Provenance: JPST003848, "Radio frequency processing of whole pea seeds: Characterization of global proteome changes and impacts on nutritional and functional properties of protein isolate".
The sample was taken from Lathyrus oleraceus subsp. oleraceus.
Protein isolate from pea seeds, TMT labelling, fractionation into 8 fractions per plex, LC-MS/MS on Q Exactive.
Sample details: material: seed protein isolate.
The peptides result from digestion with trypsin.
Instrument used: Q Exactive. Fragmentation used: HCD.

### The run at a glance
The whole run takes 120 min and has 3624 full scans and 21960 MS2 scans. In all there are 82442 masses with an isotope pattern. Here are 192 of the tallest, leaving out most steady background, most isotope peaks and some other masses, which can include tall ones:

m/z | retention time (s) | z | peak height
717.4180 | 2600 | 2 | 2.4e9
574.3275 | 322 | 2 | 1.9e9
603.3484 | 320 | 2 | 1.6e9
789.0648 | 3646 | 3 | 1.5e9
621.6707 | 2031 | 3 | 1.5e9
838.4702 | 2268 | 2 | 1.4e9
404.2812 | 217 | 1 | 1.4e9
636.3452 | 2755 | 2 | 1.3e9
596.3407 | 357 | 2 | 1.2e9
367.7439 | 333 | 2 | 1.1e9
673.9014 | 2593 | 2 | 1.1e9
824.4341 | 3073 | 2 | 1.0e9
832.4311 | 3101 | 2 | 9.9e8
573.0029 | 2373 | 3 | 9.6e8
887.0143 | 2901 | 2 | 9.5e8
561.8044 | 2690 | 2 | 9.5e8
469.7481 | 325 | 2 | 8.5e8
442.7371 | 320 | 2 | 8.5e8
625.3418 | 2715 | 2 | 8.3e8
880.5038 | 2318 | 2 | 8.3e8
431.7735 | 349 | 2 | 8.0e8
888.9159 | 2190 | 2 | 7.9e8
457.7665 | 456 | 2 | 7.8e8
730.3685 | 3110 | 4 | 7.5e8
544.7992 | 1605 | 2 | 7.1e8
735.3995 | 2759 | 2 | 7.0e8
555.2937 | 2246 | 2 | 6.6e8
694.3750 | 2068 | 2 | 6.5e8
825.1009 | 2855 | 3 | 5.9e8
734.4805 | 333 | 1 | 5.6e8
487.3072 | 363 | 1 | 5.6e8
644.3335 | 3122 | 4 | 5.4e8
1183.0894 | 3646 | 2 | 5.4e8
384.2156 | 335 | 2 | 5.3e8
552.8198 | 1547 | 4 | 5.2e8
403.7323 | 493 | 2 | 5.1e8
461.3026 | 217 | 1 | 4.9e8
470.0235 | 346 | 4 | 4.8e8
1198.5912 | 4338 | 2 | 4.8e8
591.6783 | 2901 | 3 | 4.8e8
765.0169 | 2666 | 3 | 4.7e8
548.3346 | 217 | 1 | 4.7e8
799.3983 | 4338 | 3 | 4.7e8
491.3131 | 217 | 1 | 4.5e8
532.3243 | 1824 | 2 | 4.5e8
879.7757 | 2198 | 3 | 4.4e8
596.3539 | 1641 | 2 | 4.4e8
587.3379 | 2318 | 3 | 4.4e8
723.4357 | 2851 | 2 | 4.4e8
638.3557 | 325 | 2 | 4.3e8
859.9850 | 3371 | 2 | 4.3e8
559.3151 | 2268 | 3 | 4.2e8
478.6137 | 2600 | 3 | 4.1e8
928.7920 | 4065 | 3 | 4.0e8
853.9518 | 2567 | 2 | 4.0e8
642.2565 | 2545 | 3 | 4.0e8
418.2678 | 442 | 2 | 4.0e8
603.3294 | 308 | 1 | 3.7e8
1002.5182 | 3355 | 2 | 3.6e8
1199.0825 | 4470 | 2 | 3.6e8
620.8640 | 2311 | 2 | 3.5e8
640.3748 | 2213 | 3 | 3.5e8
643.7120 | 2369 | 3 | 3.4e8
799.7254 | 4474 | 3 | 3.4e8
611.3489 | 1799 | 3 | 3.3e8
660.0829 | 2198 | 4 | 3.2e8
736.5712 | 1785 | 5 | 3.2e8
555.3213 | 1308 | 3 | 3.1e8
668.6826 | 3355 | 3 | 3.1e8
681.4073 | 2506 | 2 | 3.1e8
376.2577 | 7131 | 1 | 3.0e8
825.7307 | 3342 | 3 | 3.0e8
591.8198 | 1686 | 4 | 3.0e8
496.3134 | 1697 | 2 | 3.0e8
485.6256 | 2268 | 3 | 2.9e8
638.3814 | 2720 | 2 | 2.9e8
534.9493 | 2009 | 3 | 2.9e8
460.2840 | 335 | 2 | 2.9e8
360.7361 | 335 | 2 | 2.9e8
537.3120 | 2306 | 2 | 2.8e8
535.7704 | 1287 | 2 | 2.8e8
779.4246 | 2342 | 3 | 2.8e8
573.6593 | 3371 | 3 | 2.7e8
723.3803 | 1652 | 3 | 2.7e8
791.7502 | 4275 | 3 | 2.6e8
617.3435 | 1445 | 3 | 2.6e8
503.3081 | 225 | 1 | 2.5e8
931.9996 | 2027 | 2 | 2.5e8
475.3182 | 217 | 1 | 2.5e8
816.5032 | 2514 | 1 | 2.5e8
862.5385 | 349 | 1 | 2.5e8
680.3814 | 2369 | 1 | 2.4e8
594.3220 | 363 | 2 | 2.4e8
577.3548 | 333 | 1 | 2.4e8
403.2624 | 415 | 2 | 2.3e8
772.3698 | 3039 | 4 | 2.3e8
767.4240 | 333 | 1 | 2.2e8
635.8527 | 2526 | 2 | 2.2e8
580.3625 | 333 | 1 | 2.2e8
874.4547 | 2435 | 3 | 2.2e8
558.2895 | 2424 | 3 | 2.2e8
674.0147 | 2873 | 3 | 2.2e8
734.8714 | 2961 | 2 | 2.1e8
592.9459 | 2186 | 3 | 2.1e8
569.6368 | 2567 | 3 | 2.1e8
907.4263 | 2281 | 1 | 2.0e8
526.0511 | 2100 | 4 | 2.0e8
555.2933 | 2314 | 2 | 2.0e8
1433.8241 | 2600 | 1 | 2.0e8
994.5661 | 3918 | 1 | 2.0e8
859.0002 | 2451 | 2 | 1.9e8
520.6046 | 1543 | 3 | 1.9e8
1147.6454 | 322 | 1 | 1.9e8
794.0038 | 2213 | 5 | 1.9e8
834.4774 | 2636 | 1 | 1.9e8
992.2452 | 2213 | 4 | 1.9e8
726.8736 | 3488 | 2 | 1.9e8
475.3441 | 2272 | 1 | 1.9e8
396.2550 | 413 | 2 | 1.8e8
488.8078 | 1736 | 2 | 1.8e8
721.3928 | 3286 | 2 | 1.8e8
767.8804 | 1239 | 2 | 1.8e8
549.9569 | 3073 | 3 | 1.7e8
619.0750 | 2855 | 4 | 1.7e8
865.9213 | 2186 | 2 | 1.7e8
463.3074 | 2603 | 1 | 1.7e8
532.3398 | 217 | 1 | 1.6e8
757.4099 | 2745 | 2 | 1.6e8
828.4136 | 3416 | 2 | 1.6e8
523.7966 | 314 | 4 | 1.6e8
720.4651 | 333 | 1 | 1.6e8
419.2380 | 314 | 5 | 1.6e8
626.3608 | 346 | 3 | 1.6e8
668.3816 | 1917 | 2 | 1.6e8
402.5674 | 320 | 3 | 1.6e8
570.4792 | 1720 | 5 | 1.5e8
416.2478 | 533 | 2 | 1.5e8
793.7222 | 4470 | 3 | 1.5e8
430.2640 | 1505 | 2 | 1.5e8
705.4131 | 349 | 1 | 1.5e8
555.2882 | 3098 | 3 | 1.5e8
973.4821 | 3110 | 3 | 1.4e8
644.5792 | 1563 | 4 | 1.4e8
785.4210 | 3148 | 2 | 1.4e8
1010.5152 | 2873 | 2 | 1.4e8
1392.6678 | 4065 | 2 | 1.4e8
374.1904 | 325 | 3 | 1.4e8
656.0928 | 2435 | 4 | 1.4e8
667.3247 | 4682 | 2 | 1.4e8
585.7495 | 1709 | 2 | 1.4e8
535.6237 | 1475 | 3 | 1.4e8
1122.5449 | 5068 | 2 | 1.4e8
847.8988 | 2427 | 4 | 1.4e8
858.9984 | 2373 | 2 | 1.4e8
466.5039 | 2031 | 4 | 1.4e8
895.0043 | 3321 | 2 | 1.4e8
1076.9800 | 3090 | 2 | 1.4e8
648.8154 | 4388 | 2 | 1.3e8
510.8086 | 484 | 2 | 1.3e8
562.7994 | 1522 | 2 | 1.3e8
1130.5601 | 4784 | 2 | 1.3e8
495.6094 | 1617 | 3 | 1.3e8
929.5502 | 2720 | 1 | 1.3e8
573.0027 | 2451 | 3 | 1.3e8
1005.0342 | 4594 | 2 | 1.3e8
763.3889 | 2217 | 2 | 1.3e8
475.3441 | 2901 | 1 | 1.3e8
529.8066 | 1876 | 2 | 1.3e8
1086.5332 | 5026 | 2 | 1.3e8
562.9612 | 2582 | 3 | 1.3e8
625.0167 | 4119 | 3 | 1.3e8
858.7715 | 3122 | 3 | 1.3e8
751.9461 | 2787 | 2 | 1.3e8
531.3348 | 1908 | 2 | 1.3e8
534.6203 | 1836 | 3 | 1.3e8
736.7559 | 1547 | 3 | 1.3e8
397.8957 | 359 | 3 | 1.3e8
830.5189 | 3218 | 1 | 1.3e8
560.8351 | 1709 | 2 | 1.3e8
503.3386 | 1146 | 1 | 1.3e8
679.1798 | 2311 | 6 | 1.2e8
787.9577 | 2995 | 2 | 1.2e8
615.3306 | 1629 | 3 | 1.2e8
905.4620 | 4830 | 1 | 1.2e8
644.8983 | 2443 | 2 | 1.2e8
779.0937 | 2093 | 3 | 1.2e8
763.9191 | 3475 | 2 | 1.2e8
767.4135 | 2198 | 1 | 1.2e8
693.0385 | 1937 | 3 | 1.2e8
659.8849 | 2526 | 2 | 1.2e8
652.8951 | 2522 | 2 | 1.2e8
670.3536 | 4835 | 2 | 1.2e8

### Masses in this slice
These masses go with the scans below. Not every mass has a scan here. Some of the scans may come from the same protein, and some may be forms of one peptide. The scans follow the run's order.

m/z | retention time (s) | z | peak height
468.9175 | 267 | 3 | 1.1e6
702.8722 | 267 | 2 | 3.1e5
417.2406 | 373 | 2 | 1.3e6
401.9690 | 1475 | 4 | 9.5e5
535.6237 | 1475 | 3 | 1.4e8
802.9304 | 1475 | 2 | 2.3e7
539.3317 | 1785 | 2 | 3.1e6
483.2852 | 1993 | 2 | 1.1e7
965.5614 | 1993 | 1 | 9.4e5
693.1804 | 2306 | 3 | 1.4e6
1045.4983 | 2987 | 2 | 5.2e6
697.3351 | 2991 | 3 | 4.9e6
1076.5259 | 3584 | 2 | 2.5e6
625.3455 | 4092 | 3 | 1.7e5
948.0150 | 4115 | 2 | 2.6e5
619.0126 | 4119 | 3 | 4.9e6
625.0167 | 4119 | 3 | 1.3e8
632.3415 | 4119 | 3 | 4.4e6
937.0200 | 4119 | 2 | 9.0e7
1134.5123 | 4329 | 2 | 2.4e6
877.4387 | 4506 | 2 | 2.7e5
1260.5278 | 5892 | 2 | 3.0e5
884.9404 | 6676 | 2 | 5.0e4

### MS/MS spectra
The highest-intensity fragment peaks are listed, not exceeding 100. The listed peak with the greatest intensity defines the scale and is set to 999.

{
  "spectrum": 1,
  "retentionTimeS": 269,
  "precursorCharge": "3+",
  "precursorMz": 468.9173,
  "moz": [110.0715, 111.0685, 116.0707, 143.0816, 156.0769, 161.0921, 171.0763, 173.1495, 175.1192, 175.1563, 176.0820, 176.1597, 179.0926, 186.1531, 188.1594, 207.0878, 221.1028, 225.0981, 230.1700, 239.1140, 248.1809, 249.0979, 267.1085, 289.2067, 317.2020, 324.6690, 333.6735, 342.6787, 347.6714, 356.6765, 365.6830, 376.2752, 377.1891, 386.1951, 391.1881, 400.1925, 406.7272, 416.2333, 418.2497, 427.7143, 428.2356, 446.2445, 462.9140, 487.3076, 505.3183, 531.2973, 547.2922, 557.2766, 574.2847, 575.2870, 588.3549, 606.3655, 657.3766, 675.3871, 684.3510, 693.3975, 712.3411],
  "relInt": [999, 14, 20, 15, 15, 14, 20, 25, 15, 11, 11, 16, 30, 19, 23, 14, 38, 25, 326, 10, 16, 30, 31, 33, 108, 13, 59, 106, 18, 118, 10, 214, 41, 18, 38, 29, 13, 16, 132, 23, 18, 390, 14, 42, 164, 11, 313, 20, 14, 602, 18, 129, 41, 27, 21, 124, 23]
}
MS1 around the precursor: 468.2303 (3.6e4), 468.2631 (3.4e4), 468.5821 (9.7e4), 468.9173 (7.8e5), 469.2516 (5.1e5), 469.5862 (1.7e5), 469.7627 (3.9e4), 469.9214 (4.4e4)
Ranking:
1. [+229.1629]-SEEHSTEK[+229.1629] 0.99
Fragment assignments: 110.0715 is H immonium | 207.0878 is internal-HS-H2O | 225.0981 is internal-HS | 230.1700 is cleaved tag | 239.1140 is internal-EH-CO | 249.0979 is internal-EH-H2O | 267.1085 is internal-EH | 289.2067 is a1 | 317.2020 is b1 | 347.6714 is b4-H2O++ | 356.6765 is b4++ | 376.2752 is y1 | 391.1881 is b5-H2O++ | 400.1925 is b5++ | 406.7272 is y5-H2O++ | 418.2497 is a2 | 428.2356 is b2-H2O | 446.2445 is b2 | 462.9140 is parent-H2O+++ | 487.3076 is y2-H2O | 505.3183 is y2 | 547.2922 is a3 | 557.2766 is b3-H2O | 575.2870 is b3 | 588.3549 is y3-H2O | 606.3655 is y3 | 675.3871 is y4-H2O | 684.3510 is a4 | 693.3975 is y4 | 712.3411 is b4

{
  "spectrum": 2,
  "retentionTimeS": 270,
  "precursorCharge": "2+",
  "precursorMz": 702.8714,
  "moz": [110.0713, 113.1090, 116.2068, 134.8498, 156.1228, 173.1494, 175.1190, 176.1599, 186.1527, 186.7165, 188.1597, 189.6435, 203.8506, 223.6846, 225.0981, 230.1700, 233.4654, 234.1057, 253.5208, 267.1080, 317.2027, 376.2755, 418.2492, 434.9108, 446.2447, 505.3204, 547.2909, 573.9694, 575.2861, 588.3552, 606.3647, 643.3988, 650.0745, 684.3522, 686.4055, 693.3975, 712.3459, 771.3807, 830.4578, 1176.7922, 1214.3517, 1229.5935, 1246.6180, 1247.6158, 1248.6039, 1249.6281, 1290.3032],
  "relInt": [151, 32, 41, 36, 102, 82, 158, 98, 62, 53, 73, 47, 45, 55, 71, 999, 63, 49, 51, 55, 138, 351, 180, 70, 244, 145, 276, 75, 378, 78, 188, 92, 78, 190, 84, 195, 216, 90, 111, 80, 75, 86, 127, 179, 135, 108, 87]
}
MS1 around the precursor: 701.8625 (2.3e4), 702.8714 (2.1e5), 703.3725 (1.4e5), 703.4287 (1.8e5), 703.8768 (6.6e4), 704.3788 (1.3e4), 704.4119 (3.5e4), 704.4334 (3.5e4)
The same neutral mass as scan 1, in a different charge state and at about the same time. Recurring here: scan 1's b1, b2, b3, b4, y1, y2, y3 and y4.
Ranking:
1. [+229.1629]-SEEHSTEK[+229.1629] 0.99
Fragment assignments: 110.0713 is H immonium | 225.0981 is internal-HS | 230.1700 is cleaved tag | 267.1080 is internal-EH | 317.2027 is b1 | 376.2755 is y1 | 418.2492 is a2 | 446.2447 is b2 | 505.3204 is y2 | 547.2909 is a3 | 575.2861 is b3 | 588.3552 is y3-H2O | 606.3647 is y3 | 684.3522 is a4 | 693.3975 is y4 | 712.3459 is b4 | 830.4578 is y5

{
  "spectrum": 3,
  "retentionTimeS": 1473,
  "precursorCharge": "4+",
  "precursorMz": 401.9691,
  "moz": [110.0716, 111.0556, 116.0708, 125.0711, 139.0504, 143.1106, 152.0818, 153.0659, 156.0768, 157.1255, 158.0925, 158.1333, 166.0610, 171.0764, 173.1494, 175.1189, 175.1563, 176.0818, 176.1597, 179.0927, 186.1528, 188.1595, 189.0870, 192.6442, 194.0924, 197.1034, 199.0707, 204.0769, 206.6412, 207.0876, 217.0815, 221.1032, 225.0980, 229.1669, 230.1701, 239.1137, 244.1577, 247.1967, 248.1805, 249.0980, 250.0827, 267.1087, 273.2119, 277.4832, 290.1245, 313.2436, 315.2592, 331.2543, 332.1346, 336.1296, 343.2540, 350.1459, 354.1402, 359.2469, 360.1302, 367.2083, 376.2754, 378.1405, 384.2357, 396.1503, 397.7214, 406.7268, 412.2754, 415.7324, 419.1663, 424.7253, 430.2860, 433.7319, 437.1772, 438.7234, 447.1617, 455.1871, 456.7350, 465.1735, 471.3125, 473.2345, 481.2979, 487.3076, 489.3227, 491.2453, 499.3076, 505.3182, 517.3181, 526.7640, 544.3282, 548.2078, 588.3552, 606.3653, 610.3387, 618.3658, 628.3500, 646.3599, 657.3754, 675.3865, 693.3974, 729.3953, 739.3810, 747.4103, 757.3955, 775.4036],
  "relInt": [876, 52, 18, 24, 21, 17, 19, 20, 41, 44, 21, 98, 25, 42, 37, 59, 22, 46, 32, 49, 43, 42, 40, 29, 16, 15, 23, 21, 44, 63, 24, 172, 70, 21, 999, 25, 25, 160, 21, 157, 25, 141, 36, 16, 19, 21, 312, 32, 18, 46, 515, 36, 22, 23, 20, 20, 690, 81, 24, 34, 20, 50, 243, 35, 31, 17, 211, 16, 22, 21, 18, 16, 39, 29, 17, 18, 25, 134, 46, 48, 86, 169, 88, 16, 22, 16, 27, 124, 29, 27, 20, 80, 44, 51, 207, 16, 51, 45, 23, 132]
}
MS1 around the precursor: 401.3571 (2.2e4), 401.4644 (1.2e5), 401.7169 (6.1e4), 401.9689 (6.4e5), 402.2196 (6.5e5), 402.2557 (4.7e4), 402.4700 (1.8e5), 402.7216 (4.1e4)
Relative to scan 1, the neutral mass is about 200.12 Da heavier. The peaks in common include scan 1's y1, y2, y3 and y4. Moved by the same mass, divided by the ion's charge: that scan's b1 to 517.3181 (b3 here), b2 to 646.3599 (b4 here), b3 to 775.4036 (b5 here), b4++ to 456.7350 (b6++ here).
Ranking:
1. [+229.1629]-LSSEEHSTEK[+229.1629] 0.99
Fragment assignments: 110.0716 is H immonium | 171.0764 is internal-ST-H2O | 189.0870 is internal-ST | 197.1034 is internal-HS-CO | 199.0707 is internal-SE-H2O | 207.0876 is internal-HS-H2O | 217.0815 is internal-SE | 225.0980 is internal-HS | 230.1701 is cleaved tag | 239.1137 is internal-EH-CO | 244.1577 is y2-H2O++ | 249.0980 is internal-EH-H2O | 267.1087 is internal-EH | 315.2592 is a1 | 336.1296 is internal-EHS-H2O | 343.2540 is b1 | 354.1402 is internal-EHS | 359.2469 is y1-NH3 | 376.2754 is y1 | 378.1405 is internal-EEH-H2O | 396.1503 is internal-EEH | 406.7268 is y5-H2O++ | 412.2754 is b2-H2O | 415.7324 is y5++ | 430.2860 is b2 | 455.1871 is internal-EHST | 456.7350 is b6++ | 487.3076 is y2-H2O | 489.3227 is a3 | 491.2453 is b7-H2O++ | 499.3076 is b3-H2O | 505.3182 is y2 | 517.3181 is b3 | 588.3552 is y3-H2O | 606.3653 is y3 | 618.3658 is a4 | 628.3500 is b4-H2O | 646.3599 is b4 | 675.3865 is y4-H2O | 693.3974 is y4 | 747.4103 is a5 | 757.3955 is b5-H2O | 775.4036 is b5

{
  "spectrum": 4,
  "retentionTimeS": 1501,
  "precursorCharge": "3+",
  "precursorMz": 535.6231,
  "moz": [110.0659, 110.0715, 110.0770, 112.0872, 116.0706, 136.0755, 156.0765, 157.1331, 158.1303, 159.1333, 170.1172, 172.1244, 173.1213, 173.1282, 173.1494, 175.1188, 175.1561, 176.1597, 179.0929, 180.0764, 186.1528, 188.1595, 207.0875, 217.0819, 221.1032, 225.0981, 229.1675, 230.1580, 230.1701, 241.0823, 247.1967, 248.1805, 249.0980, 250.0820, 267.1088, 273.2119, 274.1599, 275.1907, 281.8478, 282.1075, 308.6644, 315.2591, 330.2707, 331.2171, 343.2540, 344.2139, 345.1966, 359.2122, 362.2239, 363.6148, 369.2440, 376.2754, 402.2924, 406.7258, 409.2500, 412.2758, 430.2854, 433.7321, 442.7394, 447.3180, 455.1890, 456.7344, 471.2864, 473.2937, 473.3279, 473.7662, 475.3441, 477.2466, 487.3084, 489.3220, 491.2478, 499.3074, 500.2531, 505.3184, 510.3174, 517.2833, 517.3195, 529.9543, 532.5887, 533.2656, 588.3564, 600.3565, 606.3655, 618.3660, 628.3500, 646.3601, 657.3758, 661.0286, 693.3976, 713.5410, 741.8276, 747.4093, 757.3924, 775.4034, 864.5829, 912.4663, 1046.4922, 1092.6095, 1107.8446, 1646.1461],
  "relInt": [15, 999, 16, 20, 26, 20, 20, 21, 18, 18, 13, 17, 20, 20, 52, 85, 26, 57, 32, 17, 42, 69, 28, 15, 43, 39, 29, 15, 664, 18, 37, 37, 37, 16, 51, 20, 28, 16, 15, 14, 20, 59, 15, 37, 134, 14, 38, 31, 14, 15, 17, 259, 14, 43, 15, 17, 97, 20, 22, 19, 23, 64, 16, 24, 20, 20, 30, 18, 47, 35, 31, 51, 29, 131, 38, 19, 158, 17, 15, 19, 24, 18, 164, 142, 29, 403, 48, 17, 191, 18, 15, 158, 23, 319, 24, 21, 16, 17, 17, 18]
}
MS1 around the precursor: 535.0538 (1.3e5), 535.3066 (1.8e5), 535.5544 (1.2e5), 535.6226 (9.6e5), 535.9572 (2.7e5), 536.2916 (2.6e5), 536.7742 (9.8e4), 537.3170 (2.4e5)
The same neutral mass as scan 3, at another charge and at about the same time. The peaks in common include that scan's b3, b4, b5, b6++, y1, y2, y3 and y4.
Ranking:
1. [+229.1629]-LSSEEHSTEK[+229.1629] 0.99
Fragment assignments: 110.0715 is H immonium | 207.0875 is internal-HS-H2O | 217.0819 is internal-SE | 225.0981 is internal-HS | 230.1701 is cleaved tag | 249.0980 is internal-EH-H2O | 267.1088 is internal-EH | 315.2591 is a1 | 343.2540 is b1 | 376.2754 is y1 | 402.2924 is a2 | 406.7258 is y5-H2O++ | 412.2758 is b2-H2O | 430.2854 is b2 | 455.1890 is internal-EHST | 456.7344 is b6++ | 487.3084 is y2-H2O | 489.3220 is a3 | 491.2478 is b7-H2O++ | 499.3074 is b3-H2O | 500.2531 is b7++ | 505.3184 is y2 | 517.3195 is b3 | 588.3564 is y3-H2O | 606.3655 is y3 | 618.3660 is a4 | 628.3500 is b4-H2O | 646.3601 is b4 | 693.3976 is y4 | 747.4093 is a5 | 757.3924 is b5-H2O | 775.4034 is b5 | 912.4663 is b6

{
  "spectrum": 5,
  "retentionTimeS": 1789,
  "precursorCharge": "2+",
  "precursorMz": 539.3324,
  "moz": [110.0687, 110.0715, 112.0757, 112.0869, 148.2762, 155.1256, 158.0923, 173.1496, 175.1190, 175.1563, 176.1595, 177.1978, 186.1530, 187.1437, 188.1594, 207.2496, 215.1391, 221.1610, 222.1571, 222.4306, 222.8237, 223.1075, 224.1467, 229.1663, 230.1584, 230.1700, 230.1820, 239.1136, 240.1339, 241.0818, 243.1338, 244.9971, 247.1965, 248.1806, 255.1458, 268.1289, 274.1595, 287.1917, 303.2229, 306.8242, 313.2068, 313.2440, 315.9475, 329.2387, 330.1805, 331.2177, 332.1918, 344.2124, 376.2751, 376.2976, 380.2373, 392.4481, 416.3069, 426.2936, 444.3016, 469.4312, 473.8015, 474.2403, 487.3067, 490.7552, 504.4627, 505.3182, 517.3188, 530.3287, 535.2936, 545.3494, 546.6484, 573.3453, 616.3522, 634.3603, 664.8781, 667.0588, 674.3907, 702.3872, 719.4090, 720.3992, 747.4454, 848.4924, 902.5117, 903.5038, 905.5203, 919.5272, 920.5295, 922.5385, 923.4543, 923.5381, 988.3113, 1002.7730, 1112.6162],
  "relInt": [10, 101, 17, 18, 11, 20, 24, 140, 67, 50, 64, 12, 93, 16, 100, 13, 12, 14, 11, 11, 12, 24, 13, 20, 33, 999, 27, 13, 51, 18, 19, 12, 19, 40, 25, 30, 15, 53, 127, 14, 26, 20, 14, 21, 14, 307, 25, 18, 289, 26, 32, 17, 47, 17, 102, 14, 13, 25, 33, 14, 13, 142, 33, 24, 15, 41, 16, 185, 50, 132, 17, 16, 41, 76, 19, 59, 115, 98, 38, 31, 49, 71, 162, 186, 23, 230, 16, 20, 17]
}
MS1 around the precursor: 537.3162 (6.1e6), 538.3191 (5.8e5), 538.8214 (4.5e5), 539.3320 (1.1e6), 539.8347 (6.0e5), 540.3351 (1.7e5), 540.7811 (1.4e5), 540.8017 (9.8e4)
Ranking:
1. [+229.1629]-TTTTLRR 0.60
2. something unlisted 0.40
Fragment assignments: 112.0869 is R-NH3 immonium | 158.0923 is y1-NH3 | 175.1190 is y1 | 230.1700 is cleaved tag | 303.2229 is a1 | 313.2068 is y2-H2O | 331.2177 is b1 | 426.2936 is y3-H2O | 444.3016 is y3 | 505.3182 is a3 | 530.3287 is parent-H2O++ | 545.3494 is y4 | 616.3522 is b4-H2O | 634.3603 is b4 | 747.4454 is b5

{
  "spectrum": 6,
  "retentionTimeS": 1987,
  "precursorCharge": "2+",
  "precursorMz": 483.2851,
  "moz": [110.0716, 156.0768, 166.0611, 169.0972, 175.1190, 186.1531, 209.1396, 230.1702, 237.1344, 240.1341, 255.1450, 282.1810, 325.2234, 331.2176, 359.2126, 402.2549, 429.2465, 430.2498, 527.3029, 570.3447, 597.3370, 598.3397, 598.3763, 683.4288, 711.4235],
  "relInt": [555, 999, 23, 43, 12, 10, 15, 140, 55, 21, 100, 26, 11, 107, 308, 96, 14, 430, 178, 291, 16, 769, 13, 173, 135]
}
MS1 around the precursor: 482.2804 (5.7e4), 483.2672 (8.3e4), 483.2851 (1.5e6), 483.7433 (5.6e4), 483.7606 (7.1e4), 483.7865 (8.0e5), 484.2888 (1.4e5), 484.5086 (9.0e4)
Ranking:
1. [+229.1629]-EAPAIVH 0.99
Fragment assignments: 110.0716 is H immonium | 156.0768 is y1 | 169.0972 is internal-AP | 230.1702 is cleaved tag | 237.1344 is y2-H2O | 240.1341 is internal-APA | 255.1450 is y2 | 282.1810 is internal-PAI | 331.2176 is a1 | 359.2126 is b1 | 402.2549 is a2 | 430.2498 is b2 | 527.3029 is b3 | 570.3447 is a4 | 598.3397 is b4 | 683.4288 is a5 | 711.4235 is b5

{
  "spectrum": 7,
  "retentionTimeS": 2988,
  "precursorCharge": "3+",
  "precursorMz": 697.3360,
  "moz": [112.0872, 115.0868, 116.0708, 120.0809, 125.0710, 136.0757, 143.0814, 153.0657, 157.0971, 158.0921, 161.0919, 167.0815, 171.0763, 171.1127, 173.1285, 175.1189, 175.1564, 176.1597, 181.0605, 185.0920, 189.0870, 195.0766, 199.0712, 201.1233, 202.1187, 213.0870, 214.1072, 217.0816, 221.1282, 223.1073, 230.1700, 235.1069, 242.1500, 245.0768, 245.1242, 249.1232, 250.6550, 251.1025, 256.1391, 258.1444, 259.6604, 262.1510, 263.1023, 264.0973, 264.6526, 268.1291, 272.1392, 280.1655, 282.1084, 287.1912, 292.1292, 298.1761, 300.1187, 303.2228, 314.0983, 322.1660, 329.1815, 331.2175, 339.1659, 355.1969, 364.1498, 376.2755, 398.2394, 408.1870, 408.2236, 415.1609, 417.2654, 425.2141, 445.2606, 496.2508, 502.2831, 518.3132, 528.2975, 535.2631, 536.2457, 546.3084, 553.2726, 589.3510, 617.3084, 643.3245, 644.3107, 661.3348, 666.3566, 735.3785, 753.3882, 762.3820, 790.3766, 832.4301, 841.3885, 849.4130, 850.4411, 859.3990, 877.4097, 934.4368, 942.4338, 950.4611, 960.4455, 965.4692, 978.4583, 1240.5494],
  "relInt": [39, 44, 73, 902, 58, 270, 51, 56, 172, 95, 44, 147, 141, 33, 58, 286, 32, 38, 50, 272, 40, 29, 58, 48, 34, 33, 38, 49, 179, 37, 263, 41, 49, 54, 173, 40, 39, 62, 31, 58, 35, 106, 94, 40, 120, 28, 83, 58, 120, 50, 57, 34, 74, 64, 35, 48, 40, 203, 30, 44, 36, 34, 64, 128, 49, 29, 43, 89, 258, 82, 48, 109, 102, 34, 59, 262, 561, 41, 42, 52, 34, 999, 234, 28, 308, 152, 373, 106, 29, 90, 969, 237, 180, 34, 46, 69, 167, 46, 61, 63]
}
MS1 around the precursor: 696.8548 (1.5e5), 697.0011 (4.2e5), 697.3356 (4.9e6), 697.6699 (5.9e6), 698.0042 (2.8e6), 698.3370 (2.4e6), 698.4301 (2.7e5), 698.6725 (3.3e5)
Ranking:
1. [+229.1629]-TNTDESTFDPSIGAYSR 0.99
Fragment assignments: 112.0872 is R-NH3 immonium | 120.0809 is F immonium | 136.0757 is Y immonium | 157.0971 is internal-PS-CO | 158.0921 is y1-NH3 | 161.0919 is internal-ST-CO | 167.0815 is internal-PS-H2O | 171.0763 is internal-ST-H2O | 171.1127 is internal-IG | 173.1285 is internal-SI-CO | 175.1189 is y1 | 185.0920 is internal-PS | 189.0870 is internal-ST | 199.0712 is internal-TD-H2O | 201.1233 is internal-SI | 213.0870 is internal-DP | 217.0816 is internal-TD | 221.1282 is internal-TF-CO | 223.1073 is internal-YS-CO | 230.1700 is cleaved tag | 235.1069 is internal-AY | 242.1500 is internal-IGA | 245.0768 is internal-DE | 245.1242 is y2-NH3 | 249.1232 is internal-TF | 251.1025 is internal-YS | 258.1444 is internal-SIG | 262.1510 is y2 | 263.1023 is internal-FD | 280.1655 is internal-PSI-H2O | 282.1084 is internal-DPS-H2O | 292.1292 is internal-GAY | 298.1761 is internal-PSI | 300.1187 is internal-DPS | 303.2228 is a1 | 329.1815 is internal-SIGA | 331.2175 is b1 | 355.1969 is internal-PSIG | 364.1498 is internal-TFD | 408.1870 is y3-NH3 | 417.2654 is a2 | 425.2141 is y3 | 445.2606 is b2 | 496.2508 is y4 | 518.3132 is a3 | 528.2975 is b3-H2O | 535.2631 is y5-H2O | 536.2457 is y5-NH3 | 546.3084 is b3 | 553.2726 is y5 | 643.3245 is b4-H2O | 644.3107 is b4-NH3 | 661.3348 is b4 | 666.3566 is y6 | 735.3785 is y7-H2O | 753.3882 is y7 | 762.3820 is a5 | 790.3766 is b5 | 832.4301 is y8-H2O | 849.4130 is a6 | 850.4411 is y8 | 859.3990 is b6-H2O | 877.4097 is b6 | 950.4611 is a7 | 960.4455 is b7-H2O | 965.4692 is y9 | 978.4583 is b7 | 1240.5494 is b9

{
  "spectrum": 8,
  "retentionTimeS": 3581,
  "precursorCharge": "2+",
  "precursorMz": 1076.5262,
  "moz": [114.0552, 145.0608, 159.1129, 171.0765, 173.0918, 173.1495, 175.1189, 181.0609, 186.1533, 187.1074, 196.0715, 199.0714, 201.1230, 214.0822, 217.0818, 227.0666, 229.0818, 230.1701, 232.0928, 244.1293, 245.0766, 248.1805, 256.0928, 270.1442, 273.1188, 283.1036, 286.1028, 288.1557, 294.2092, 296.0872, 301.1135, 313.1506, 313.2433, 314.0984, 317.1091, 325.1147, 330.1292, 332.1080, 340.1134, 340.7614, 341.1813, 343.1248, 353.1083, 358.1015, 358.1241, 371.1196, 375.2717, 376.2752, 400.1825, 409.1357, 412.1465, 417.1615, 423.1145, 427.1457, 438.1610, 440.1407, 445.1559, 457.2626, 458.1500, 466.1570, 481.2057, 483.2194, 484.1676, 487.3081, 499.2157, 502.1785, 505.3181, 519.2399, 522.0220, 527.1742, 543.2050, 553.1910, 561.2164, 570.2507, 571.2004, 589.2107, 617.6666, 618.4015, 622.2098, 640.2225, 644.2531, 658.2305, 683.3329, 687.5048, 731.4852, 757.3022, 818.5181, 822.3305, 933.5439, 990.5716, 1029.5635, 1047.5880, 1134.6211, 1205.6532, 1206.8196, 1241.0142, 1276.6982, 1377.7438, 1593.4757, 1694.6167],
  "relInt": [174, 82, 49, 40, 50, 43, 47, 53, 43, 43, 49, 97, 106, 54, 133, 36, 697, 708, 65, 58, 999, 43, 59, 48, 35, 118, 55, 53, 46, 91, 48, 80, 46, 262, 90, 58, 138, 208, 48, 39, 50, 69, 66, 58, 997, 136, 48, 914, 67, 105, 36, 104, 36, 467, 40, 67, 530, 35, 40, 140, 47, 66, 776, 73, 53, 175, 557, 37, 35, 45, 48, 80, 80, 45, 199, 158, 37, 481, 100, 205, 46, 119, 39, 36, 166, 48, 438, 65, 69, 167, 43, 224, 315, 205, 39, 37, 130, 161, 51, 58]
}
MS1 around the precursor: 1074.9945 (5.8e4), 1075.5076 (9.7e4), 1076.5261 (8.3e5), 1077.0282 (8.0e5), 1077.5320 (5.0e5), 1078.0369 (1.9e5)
Ranking:
1. [+42.0106]-ADESGSSVTAASGGDSLLEK[+229.1629] 0.99
Fragment assignments: 114.0552 is b1 | 145.0608 is internal-SG | 159.1129 is internal-SV-CO | 173.0918 is internal-TA | 187.1074 is internal-SV | 199.0714 is internal-ES-H2O | 201.1230 is internal-VT | 214.0822 is internal-SGS-H2O | 217.0818 is internal-ES | 227.0666 is internal-DE-H2O | 229.0818 is b2 | 230.1701 is cleaved tag | 232.0928 is internal-SGS | 244.1293 is internal-TAA | 245.0766 is internal-DE | 270.1442 is internal-SVT-H2O | 273.1188 is internal-ASGG | 288.1557 is internal-SVT | 314.0984 is internal-DES-H2O | 317.1091 is internal-SGGD | 330.1292 is a3 | 332.1080 is internal-DES | 340.1134 is b3-H2O | 358.1241 is b3 | 376.2752 is y1 | 417.1615 is a4 | 427.1457 is b4-H2O | 445.1559 is b4 | 484.1676 is b5-H2O | 487.3081 is y2-H2O | 502.1785 is b5 | 505.3181 is y2 | 561.2164 is a6 | 571.2004 is b6-H2O | 589.2107 is b6 | 618.4015 is y3 | 658.2305 is b7-H2O | 731.4852 is y4 | 757.3022 is b8-H2O | 818.5181 is y5 | 933.5439 is y6 | 990.5716 is y7 | 1047.5880 is y8 | 1134.6211 is y9 | 1205.6532 is y10 | 1276.6982 is y11 | 1377.7438 is y12

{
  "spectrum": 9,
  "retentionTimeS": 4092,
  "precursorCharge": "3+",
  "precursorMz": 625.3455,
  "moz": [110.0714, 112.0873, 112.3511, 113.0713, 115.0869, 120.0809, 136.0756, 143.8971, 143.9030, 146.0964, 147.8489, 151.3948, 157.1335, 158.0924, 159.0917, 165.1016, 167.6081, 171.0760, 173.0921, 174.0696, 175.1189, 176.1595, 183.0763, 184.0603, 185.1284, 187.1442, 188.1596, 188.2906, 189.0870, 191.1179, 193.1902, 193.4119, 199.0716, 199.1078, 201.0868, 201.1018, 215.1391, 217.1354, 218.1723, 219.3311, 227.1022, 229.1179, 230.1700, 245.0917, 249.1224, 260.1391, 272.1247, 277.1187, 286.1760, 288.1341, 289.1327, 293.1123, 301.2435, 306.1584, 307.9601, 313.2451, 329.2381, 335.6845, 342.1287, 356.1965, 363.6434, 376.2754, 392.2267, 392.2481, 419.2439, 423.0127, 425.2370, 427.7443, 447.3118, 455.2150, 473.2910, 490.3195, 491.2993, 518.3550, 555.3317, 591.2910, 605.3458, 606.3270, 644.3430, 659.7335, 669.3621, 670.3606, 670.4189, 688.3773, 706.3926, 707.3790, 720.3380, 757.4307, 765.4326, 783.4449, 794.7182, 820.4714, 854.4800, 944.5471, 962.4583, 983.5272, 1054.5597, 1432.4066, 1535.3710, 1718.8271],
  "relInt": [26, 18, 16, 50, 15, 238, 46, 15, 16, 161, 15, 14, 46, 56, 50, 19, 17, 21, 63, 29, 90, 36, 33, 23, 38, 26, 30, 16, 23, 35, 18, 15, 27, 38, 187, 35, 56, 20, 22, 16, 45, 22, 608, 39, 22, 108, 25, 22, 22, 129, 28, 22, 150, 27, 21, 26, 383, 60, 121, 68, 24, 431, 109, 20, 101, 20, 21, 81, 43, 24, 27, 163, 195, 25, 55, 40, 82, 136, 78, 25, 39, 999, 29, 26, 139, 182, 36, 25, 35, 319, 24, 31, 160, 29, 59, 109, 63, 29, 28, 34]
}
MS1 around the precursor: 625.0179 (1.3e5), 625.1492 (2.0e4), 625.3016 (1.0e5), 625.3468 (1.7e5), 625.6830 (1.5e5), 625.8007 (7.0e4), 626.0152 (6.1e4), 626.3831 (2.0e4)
Ranking:
1. [+229.1629]-VPEDLAEAITDN[+0.9840]K[+229.1629] 0.80
2. [+229.1629]-VPEDLAEAITDNK[+229.1629] picked at isotope +1 0.10
Fragment assignments (best match): 157.1335 is internal-LA-CO | 173.0921 is internal-AE-CO | 183.0763 is internal-AE-H2O | 185.1284 is internal-LA | 187.1442 is internal-IT-CO | 199.1078 is internal-PE-CO | 201.0868 is internal-AE | 215.1391 is internal-IT | 227.1022 is internal-PE | 229.1179 is internal-DL | 230.1700 is cleaved tag | 272.1247 is internal-AEA | 286.1760 is internal-AIT | 301.2435 is a1 | 329.2381 is b1 | 342.1287 is internal-PED | 376.2754 is y1 | 455.2150 is internal-PEDL | 473.2910 is y2-H2O | 491.2993 is y2 | 555.3317 is b3 | 606.3270 is y3 | 670.3606 is b4 | 707.3790 is y4 | 765.4326 is b5-H2O | 783.4449 is b5 | 820.4714 is y5 | 854.4800 is b6 | 983.5272 is b7 | 1054.5597 is b8

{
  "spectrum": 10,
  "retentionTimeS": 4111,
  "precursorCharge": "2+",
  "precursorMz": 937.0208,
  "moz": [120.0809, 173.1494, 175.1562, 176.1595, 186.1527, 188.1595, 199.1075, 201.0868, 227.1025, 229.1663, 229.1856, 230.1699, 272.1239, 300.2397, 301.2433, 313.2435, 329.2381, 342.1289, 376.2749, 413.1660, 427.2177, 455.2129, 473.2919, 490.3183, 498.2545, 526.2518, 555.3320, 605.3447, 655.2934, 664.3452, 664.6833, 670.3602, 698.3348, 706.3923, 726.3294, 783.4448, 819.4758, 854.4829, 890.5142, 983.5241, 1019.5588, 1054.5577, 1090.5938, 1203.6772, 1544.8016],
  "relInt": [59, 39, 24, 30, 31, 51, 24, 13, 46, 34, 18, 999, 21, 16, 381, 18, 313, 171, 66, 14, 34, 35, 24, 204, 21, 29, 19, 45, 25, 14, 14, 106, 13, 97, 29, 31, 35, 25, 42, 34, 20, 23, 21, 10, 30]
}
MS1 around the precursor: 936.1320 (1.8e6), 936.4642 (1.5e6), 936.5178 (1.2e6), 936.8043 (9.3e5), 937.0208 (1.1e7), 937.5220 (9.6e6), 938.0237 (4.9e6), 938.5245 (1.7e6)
Ranking:
1. [+229.1629]-VPEDLAEAITDNK[+229.1629] 0.99
Fragment assignments: 199.1075 is internal-PE-CO | 201.0868 is internal-AE | 227.1025 is internal-PE | 230.1699 is cleaved tag | 272.1239 is internal-AEA | 301.2433 is a1 | 329.2381 is b1 | 342.1289 is internal-PED | 376.2749 is y1 | 455.2129 is internal-PEDL | 473.2919 is y2-NH3 | 490.3183 is y2 | 526.2518 is internal-PEDLA | 555.3320 is b3 | 605.3447 is y3 | 655.2934 is internal-PEDLAE | 670.3602 is b4 | 706.3923 is y4 | 783.4448 is b5 | 819.4758 is y5 | 854.4829 is b6 | 890.5142 is y6 | 983.5241 is b7 | 1019.5588 is y7 | 1054.5577 is b8 | 1090.5938 is y8 | 1203.6772 is y9 | 1544.8016 is y12

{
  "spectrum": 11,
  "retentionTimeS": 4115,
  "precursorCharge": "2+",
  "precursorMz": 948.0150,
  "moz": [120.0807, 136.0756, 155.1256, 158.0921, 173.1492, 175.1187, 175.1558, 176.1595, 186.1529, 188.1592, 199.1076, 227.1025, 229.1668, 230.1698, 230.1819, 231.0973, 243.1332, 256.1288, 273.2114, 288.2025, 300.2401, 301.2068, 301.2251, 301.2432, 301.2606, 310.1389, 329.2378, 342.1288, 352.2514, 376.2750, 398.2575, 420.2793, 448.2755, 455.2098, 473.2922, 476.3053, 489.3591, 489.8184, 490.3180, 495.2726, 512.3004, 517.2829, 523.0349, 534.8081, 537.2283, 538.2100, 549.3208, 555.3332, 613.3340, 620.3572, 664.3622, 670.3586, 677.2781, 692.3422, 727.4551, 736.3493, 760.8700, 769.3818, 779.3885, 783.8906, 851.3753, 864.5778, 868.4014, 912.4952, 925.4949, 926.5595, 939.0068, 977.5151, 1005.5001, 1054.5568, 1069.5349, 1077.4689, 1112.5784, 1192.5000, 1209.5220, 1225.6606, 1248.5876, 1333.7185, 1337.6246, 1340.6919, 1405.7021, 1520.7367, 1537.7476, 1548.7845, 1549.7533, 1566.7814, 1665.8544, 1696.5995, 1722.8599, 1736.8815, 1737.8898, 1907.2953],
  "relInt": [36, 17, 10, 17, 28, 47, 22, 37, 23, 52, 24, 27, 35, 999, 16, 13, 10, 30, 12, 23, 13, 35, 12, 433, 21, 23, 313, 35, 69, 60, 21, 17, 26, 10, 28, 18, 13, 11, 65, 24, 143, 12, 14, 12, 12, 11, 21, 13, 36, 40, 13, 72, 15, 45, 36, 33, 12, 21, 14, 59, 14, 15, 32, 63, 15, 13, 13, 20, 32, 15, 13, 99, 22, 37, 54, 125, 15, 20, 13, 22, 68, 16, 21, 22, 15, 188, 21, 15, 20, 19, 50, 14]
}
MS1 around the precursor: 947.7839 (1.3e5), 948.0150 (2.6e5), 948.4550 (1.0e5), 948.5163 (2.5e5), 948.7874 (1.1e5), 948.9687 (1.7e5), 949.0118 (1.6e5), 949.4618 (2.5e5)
Against scan 10, this peptide measures about 21.99 Da heavier. Shared peaks include scan 10's b1, b3, b4, b8, y1 and y2. Moved by the same mass: scan 10's y6 to 912.4952, y8 to 1112.5784, y9 to 1225.6606, y12 to 1566.7814.
Ranking:
1. [+229.1629]-VPEDLAEAITDNK[+229.1629], carrying a sodium ion in place of a proton (+21.982 Da) at an undetermined site 0.90
Fragment assignments: 230.1698 is cleaved tag | 301.2432 is a1 | 329.2378 is b1 | 342.1288 is internal-PED | 376.2750 is y1 | 455.2098 is internal-PEDL | 473.2922 is y2-NH3 | 490.3180 is y2 | 555.3332 is b3 | 613.3340 is y9++ | 670.3586 is b4 | 783.8906 is y12++ | 912.4952 is y6 | 939.0068 is parent-H2O++ | 1054.5568 is b8 | 1112.5784 is y8 | 1225.6606 is y9 | 1340.6919 is y10 | 1405.7021 is b11 | 1548.7845 is y12-H2O | 1549.7533 is y12-NH3 | 1566.7814 is y12

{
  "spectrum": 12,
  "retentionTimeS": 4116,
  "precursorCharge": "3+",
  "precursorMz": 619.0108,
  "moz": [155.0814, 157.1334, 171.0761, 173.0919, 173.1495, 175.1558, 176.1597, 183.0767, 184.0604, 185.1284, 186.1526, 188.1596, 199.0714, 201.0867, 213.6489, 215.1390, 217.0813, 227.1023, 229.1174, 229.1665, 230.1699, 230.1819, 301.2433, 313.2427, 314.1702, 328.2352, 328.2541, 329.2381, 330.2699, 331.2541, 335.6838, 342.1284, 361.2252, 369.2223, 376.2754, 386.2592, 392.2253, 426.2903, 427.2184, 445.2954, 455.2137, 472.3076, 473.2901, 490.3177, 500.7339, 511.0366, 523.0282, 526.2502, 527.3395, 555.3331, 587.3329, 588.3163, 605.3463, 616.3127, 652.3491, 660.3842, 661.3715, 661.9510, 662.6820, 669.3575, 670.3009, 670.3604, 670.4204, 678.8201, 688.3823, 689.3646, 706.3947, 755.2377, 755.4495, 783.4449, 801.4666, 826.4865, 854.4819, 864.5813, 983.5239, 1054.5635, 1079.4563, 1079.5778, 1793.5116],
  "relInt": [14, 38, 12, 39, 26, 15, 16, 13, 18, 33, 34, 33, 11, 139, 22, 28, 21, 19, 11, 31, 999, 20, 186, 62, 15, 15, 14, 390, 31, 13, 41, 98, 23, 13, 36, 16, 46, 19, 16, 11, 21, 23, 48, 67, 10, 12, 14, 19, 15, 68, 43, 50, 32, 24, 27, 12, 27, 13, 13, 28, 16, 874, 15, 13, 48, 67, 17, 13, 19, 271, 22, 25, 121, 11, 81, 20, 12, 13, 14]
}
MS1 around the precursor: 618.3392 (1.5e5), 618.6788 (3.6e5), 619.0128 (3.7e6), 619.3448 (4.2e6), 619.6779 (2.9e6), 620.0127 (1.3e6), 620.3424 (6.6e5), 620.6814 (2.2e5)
Ranking: no peptide assigned

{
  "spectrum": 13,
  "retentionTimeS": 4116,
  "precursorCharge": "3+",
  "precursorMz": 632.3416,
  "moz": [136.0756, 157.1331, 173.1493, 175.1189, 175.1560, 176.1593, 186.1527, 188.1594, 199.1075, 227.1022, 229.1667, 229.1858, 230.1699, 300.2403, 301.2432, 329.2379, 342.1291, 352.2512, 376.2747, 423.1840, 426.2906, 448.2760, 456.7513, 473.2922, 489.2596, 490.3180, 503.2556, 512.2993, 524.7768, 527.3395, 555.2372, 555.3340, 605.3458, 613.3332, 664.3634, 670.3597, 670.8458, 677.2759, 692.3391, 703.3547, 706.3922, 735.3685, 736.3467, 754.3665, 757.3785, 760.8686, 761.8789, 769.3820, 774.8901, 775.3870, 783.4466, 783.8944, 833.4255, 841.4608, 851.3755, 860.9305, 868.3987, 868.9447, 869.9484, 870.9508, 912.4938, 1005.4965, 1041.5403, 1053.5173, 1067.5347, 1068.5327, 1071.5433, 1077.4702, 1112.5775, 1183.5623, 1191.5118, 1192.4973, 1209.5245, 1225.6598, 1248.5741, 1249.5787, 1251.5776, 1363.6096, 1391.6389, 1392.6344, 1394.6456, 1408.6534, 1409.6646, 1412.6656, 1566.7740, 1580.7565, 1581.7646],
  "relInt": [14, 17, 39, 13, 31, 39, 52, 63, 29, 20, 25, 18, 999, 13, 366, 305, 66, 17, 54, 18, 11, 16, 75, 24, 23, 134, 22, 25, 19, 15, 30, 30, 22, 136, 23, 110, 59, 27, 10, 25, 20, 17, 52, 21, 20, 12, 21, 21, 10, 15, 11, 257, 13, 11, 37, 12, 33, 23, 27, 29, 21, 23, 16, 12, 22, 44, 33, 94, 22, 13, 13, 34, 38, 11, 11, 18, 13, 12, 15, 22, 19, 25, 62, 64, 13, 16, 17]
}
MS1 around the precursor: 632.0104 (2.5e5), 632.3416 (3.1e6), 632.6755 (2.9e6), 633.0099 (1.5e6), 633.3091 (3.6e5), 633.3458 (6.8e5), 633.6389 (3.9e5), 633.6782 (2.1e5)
Ranking: no reliable match

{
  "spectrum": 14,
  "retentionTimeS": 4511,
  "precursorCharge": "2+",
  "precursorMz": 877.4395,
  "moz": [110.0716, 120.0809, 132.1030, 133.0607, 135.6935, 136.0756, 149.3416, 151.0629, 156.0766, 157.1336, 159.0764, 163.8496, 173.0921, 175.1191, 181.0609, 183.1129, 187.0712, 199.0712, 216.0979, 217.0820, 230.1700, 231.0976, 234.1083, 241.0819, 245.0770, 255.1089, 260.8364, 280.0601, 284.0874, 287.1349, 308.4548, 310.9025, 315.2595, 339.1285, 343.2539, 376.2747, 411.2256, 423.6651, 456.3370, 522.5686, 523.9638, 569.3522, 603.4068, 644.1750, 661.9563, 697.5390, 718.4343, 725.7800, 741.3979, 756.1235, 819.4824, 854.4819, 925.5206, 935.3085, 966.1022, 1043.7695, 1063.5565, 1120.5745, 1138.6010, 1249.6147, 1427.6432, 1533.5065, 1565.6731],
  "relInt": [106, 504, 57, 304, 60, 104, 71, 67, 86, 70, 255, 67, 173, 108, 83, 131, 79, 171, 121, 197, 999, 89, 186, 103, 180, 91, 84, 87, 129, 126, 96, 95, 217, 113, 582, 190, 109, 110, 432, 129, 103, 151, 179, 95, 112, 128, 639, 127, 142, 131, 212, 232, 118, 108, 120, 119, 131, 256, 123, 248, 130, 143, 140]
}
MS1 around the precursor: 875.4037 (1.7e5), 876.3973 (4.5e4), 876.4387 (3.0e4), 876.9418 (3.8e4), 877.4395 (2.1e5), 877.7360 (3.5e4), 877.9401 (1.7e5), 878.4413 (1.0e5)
Ranking:
1. [+229.1629]-ILFDTEDGEISATN 0.99
Fragment assignments: 120.0809 is F immonium | 133.0607 is y1 | 216.0979 is y2-H2O | 217.0820 is y2-NH3 | 230.1700 is cleaved tag | 234.1083 is y2 | 287.1349 is y3-H2O | 315.2595 is a1 | 343.2539 is b1 | 456.3370 is b2 | 603.4068 is b3 | 718.4343 is b4 | 819.4824 is b5 | 1063.5565 is b7 | 1120.5745 is b8 | 1249.6147 is b9

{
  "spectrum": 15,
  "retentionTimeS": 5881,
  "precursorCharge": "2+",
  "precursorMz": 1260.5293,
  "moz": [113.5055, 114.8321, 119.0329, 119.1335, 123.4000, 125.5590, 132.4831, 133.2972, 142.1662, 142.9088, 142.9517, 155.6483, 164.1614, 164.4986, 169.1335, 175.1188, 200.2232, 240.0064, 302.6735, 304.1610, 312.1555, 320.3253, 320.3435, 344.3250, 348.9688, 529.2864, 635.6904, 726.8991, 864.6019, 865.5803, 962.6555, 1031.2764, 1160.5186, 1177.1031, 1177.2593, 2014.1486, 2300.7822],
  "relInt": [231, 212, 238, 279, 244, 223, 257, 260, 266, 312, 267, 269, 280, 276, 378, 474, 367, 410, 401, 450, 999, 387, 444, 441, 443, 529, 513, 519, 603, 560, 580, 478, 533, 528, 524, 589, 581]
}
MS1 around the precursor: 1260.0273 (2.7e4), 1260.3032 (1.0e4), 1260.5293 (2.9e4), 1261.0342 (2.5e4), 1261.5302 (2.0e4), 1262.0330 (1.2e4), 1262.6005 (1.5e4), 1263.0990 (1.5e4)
Ranking: unknown

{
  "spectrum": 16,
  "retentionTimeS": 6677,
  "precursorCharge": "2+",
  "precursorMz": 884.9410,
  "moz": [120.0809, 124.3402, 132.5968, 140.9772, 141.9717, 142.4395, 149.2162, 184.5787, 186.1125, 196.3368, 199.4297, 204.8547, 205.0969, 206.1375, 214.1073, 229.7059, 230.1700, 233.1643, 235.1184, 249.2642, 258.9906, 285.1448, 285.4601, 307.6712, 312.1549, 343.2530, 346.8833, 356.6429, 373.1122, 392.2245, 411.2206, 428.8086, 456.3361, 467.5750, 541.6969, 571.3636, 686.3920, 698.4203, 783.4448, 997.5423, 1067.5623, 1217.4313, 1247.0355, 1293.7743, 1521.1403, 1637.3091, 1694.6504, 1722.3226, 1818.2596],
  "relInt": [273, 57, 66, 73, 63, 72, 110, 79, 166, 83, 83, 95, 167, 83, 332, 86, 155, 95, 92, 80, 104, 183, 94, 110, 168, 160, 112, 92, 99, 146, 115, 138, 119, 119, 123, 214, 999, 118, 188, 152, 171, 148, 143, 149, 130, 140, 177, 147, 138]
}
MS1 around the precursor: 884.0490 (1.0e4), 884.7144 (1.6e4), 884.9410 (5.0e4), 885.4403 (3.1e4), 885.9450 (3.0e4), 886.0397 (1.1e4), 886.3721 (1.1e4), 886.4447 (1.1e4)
Ranking:
1. [+229.1629]-LLDDPVDSIIFGC[+45.9877]S 0.60
2. something unlisted 0.40
Fragment assignments: 120.0809 is F immonium | 230.1700 is cleaved tag | 312.1549 is internal-DPV | 343.2530 is b1 | 456.3361 is b2 | 571.3636 is b3 | 686.3920 is b4 | 783.4448 is b5 | 997.5423 is b7

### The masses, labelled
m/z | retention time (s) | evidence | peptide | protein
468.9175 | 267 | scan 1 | [+229.1629]-SEEHSTEK[+229.1629] | Cupin type-1 domain-containing protein (A0A9D5BCZ9)
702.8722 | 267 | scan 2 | [+229.1629]-SEEHSTEK[+229.1629] | Cupin type-1 domain-containing protein (A0A9D5BCZ9)
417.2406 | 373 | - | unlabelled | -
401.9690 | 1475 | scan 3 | [+229.1629]-LSSEEHSTEK[+229.1629] | Cupin type-1 domain-containing protein (A0A9D5BCZ9)
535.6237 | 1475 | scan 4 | [+229.1629]-LSSEEHSTEK[+229.1629] | Cupin type-1 domain-containing protein (A0A9D5BCZ9)
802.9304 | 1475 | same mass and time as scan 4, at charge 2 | [+229.1629]-LSSEEHSTEK[+229.1629] | Cupin type-1 domain-containing protein (A0A9D5BCZ9)
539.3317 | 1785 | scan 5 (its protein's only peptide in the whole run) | [+229.1629]-TTTTLRR (uncertain) | OSCPSY, if the peptide is right (rests on one peptide)
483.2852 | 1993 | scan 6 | [+229.1629]-EAPAIVH | Cupin type-1 domain-containing protein (A0A9D5BCZ9)
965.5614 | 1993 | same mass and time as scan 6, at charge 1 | [+229.1629]-EAPAIVH | Cupin type-1 domain-containing protein (A0A9D5BCZ9)
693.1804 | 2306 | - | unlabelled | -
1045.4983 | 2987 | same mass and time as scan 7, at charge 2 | [+229.1629]-TNTDESTFDPSIGAYSR | Cupin type-1 domain-containing protein (A0A9D5BCZ9)
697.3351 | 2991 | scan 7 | [+229.1629]-TNTDESTFDPSIGAYSR | Cupin type-1 domain-containing protein (A0A9D5BCZ9)
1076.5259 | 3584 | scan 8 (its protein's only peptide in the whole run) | [+42.0106]-ADESGSSVTAASGGDSLLEK[+229.1629] | Reticulon-like protein (A0A9D4XIC9) (rests on one peptide)
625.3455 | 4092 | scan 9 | [+229.1629]-VPEDLAEAITDN[+0.9840]K[+229.1629] (uncertain) | Cupin type-1 domain-containing protein (A0A9D5BCZ9)
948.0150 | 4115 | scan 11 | [+229.1629]-VPEDLAEAITDNK[+229.1629] with a sodium ion in place of a proton (+21.982 Da) (unlocalised) | Cupin type-1 domain-containing protein (A0A9D5BCZ9)
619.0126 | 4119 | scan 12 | unlabelled | -
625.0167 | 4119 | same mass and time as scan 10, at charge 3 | [+229.1629]-VPEDLAEAITDNK[+229.1629] | Cupin type-1 domain-containing protein (A0A9D5BCZ9)
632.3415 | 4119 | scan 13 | unlabelled | -
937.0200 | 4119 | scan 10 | [+229.1629]-VPEDLAEAITDNK[+229.1629] | Cupin type-1 domain-containing protein (A0A9D5BCZ9)
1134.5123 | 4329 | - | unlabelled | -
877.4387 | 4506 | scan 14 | [+229.1629]-ILFDTEDGEISATN | Cupin type-1 domain-containing protein (A0A9D5BCZ9)
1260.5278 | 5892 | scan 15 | unlabelled | -
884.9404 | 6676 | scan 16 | [+229.1629]-LLDDPVDSIIFGC[+45.9877]S (uncertain) | Cupin type-1 domain-containing protein (A0A9D5BCZ9), if the peptide is right

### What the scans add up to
- Scans 1, 2, 3, 4, 6, 7, 9, 10, 11 and 14: 6 peptides of Cupin type-1 domain-containing protein (KIW84_024656, A0A9D5BCZ9). These scans cover residues 31-40, 54-67, 157-173 and 192-211 of its 822 residues. Scan 16 may belong here too.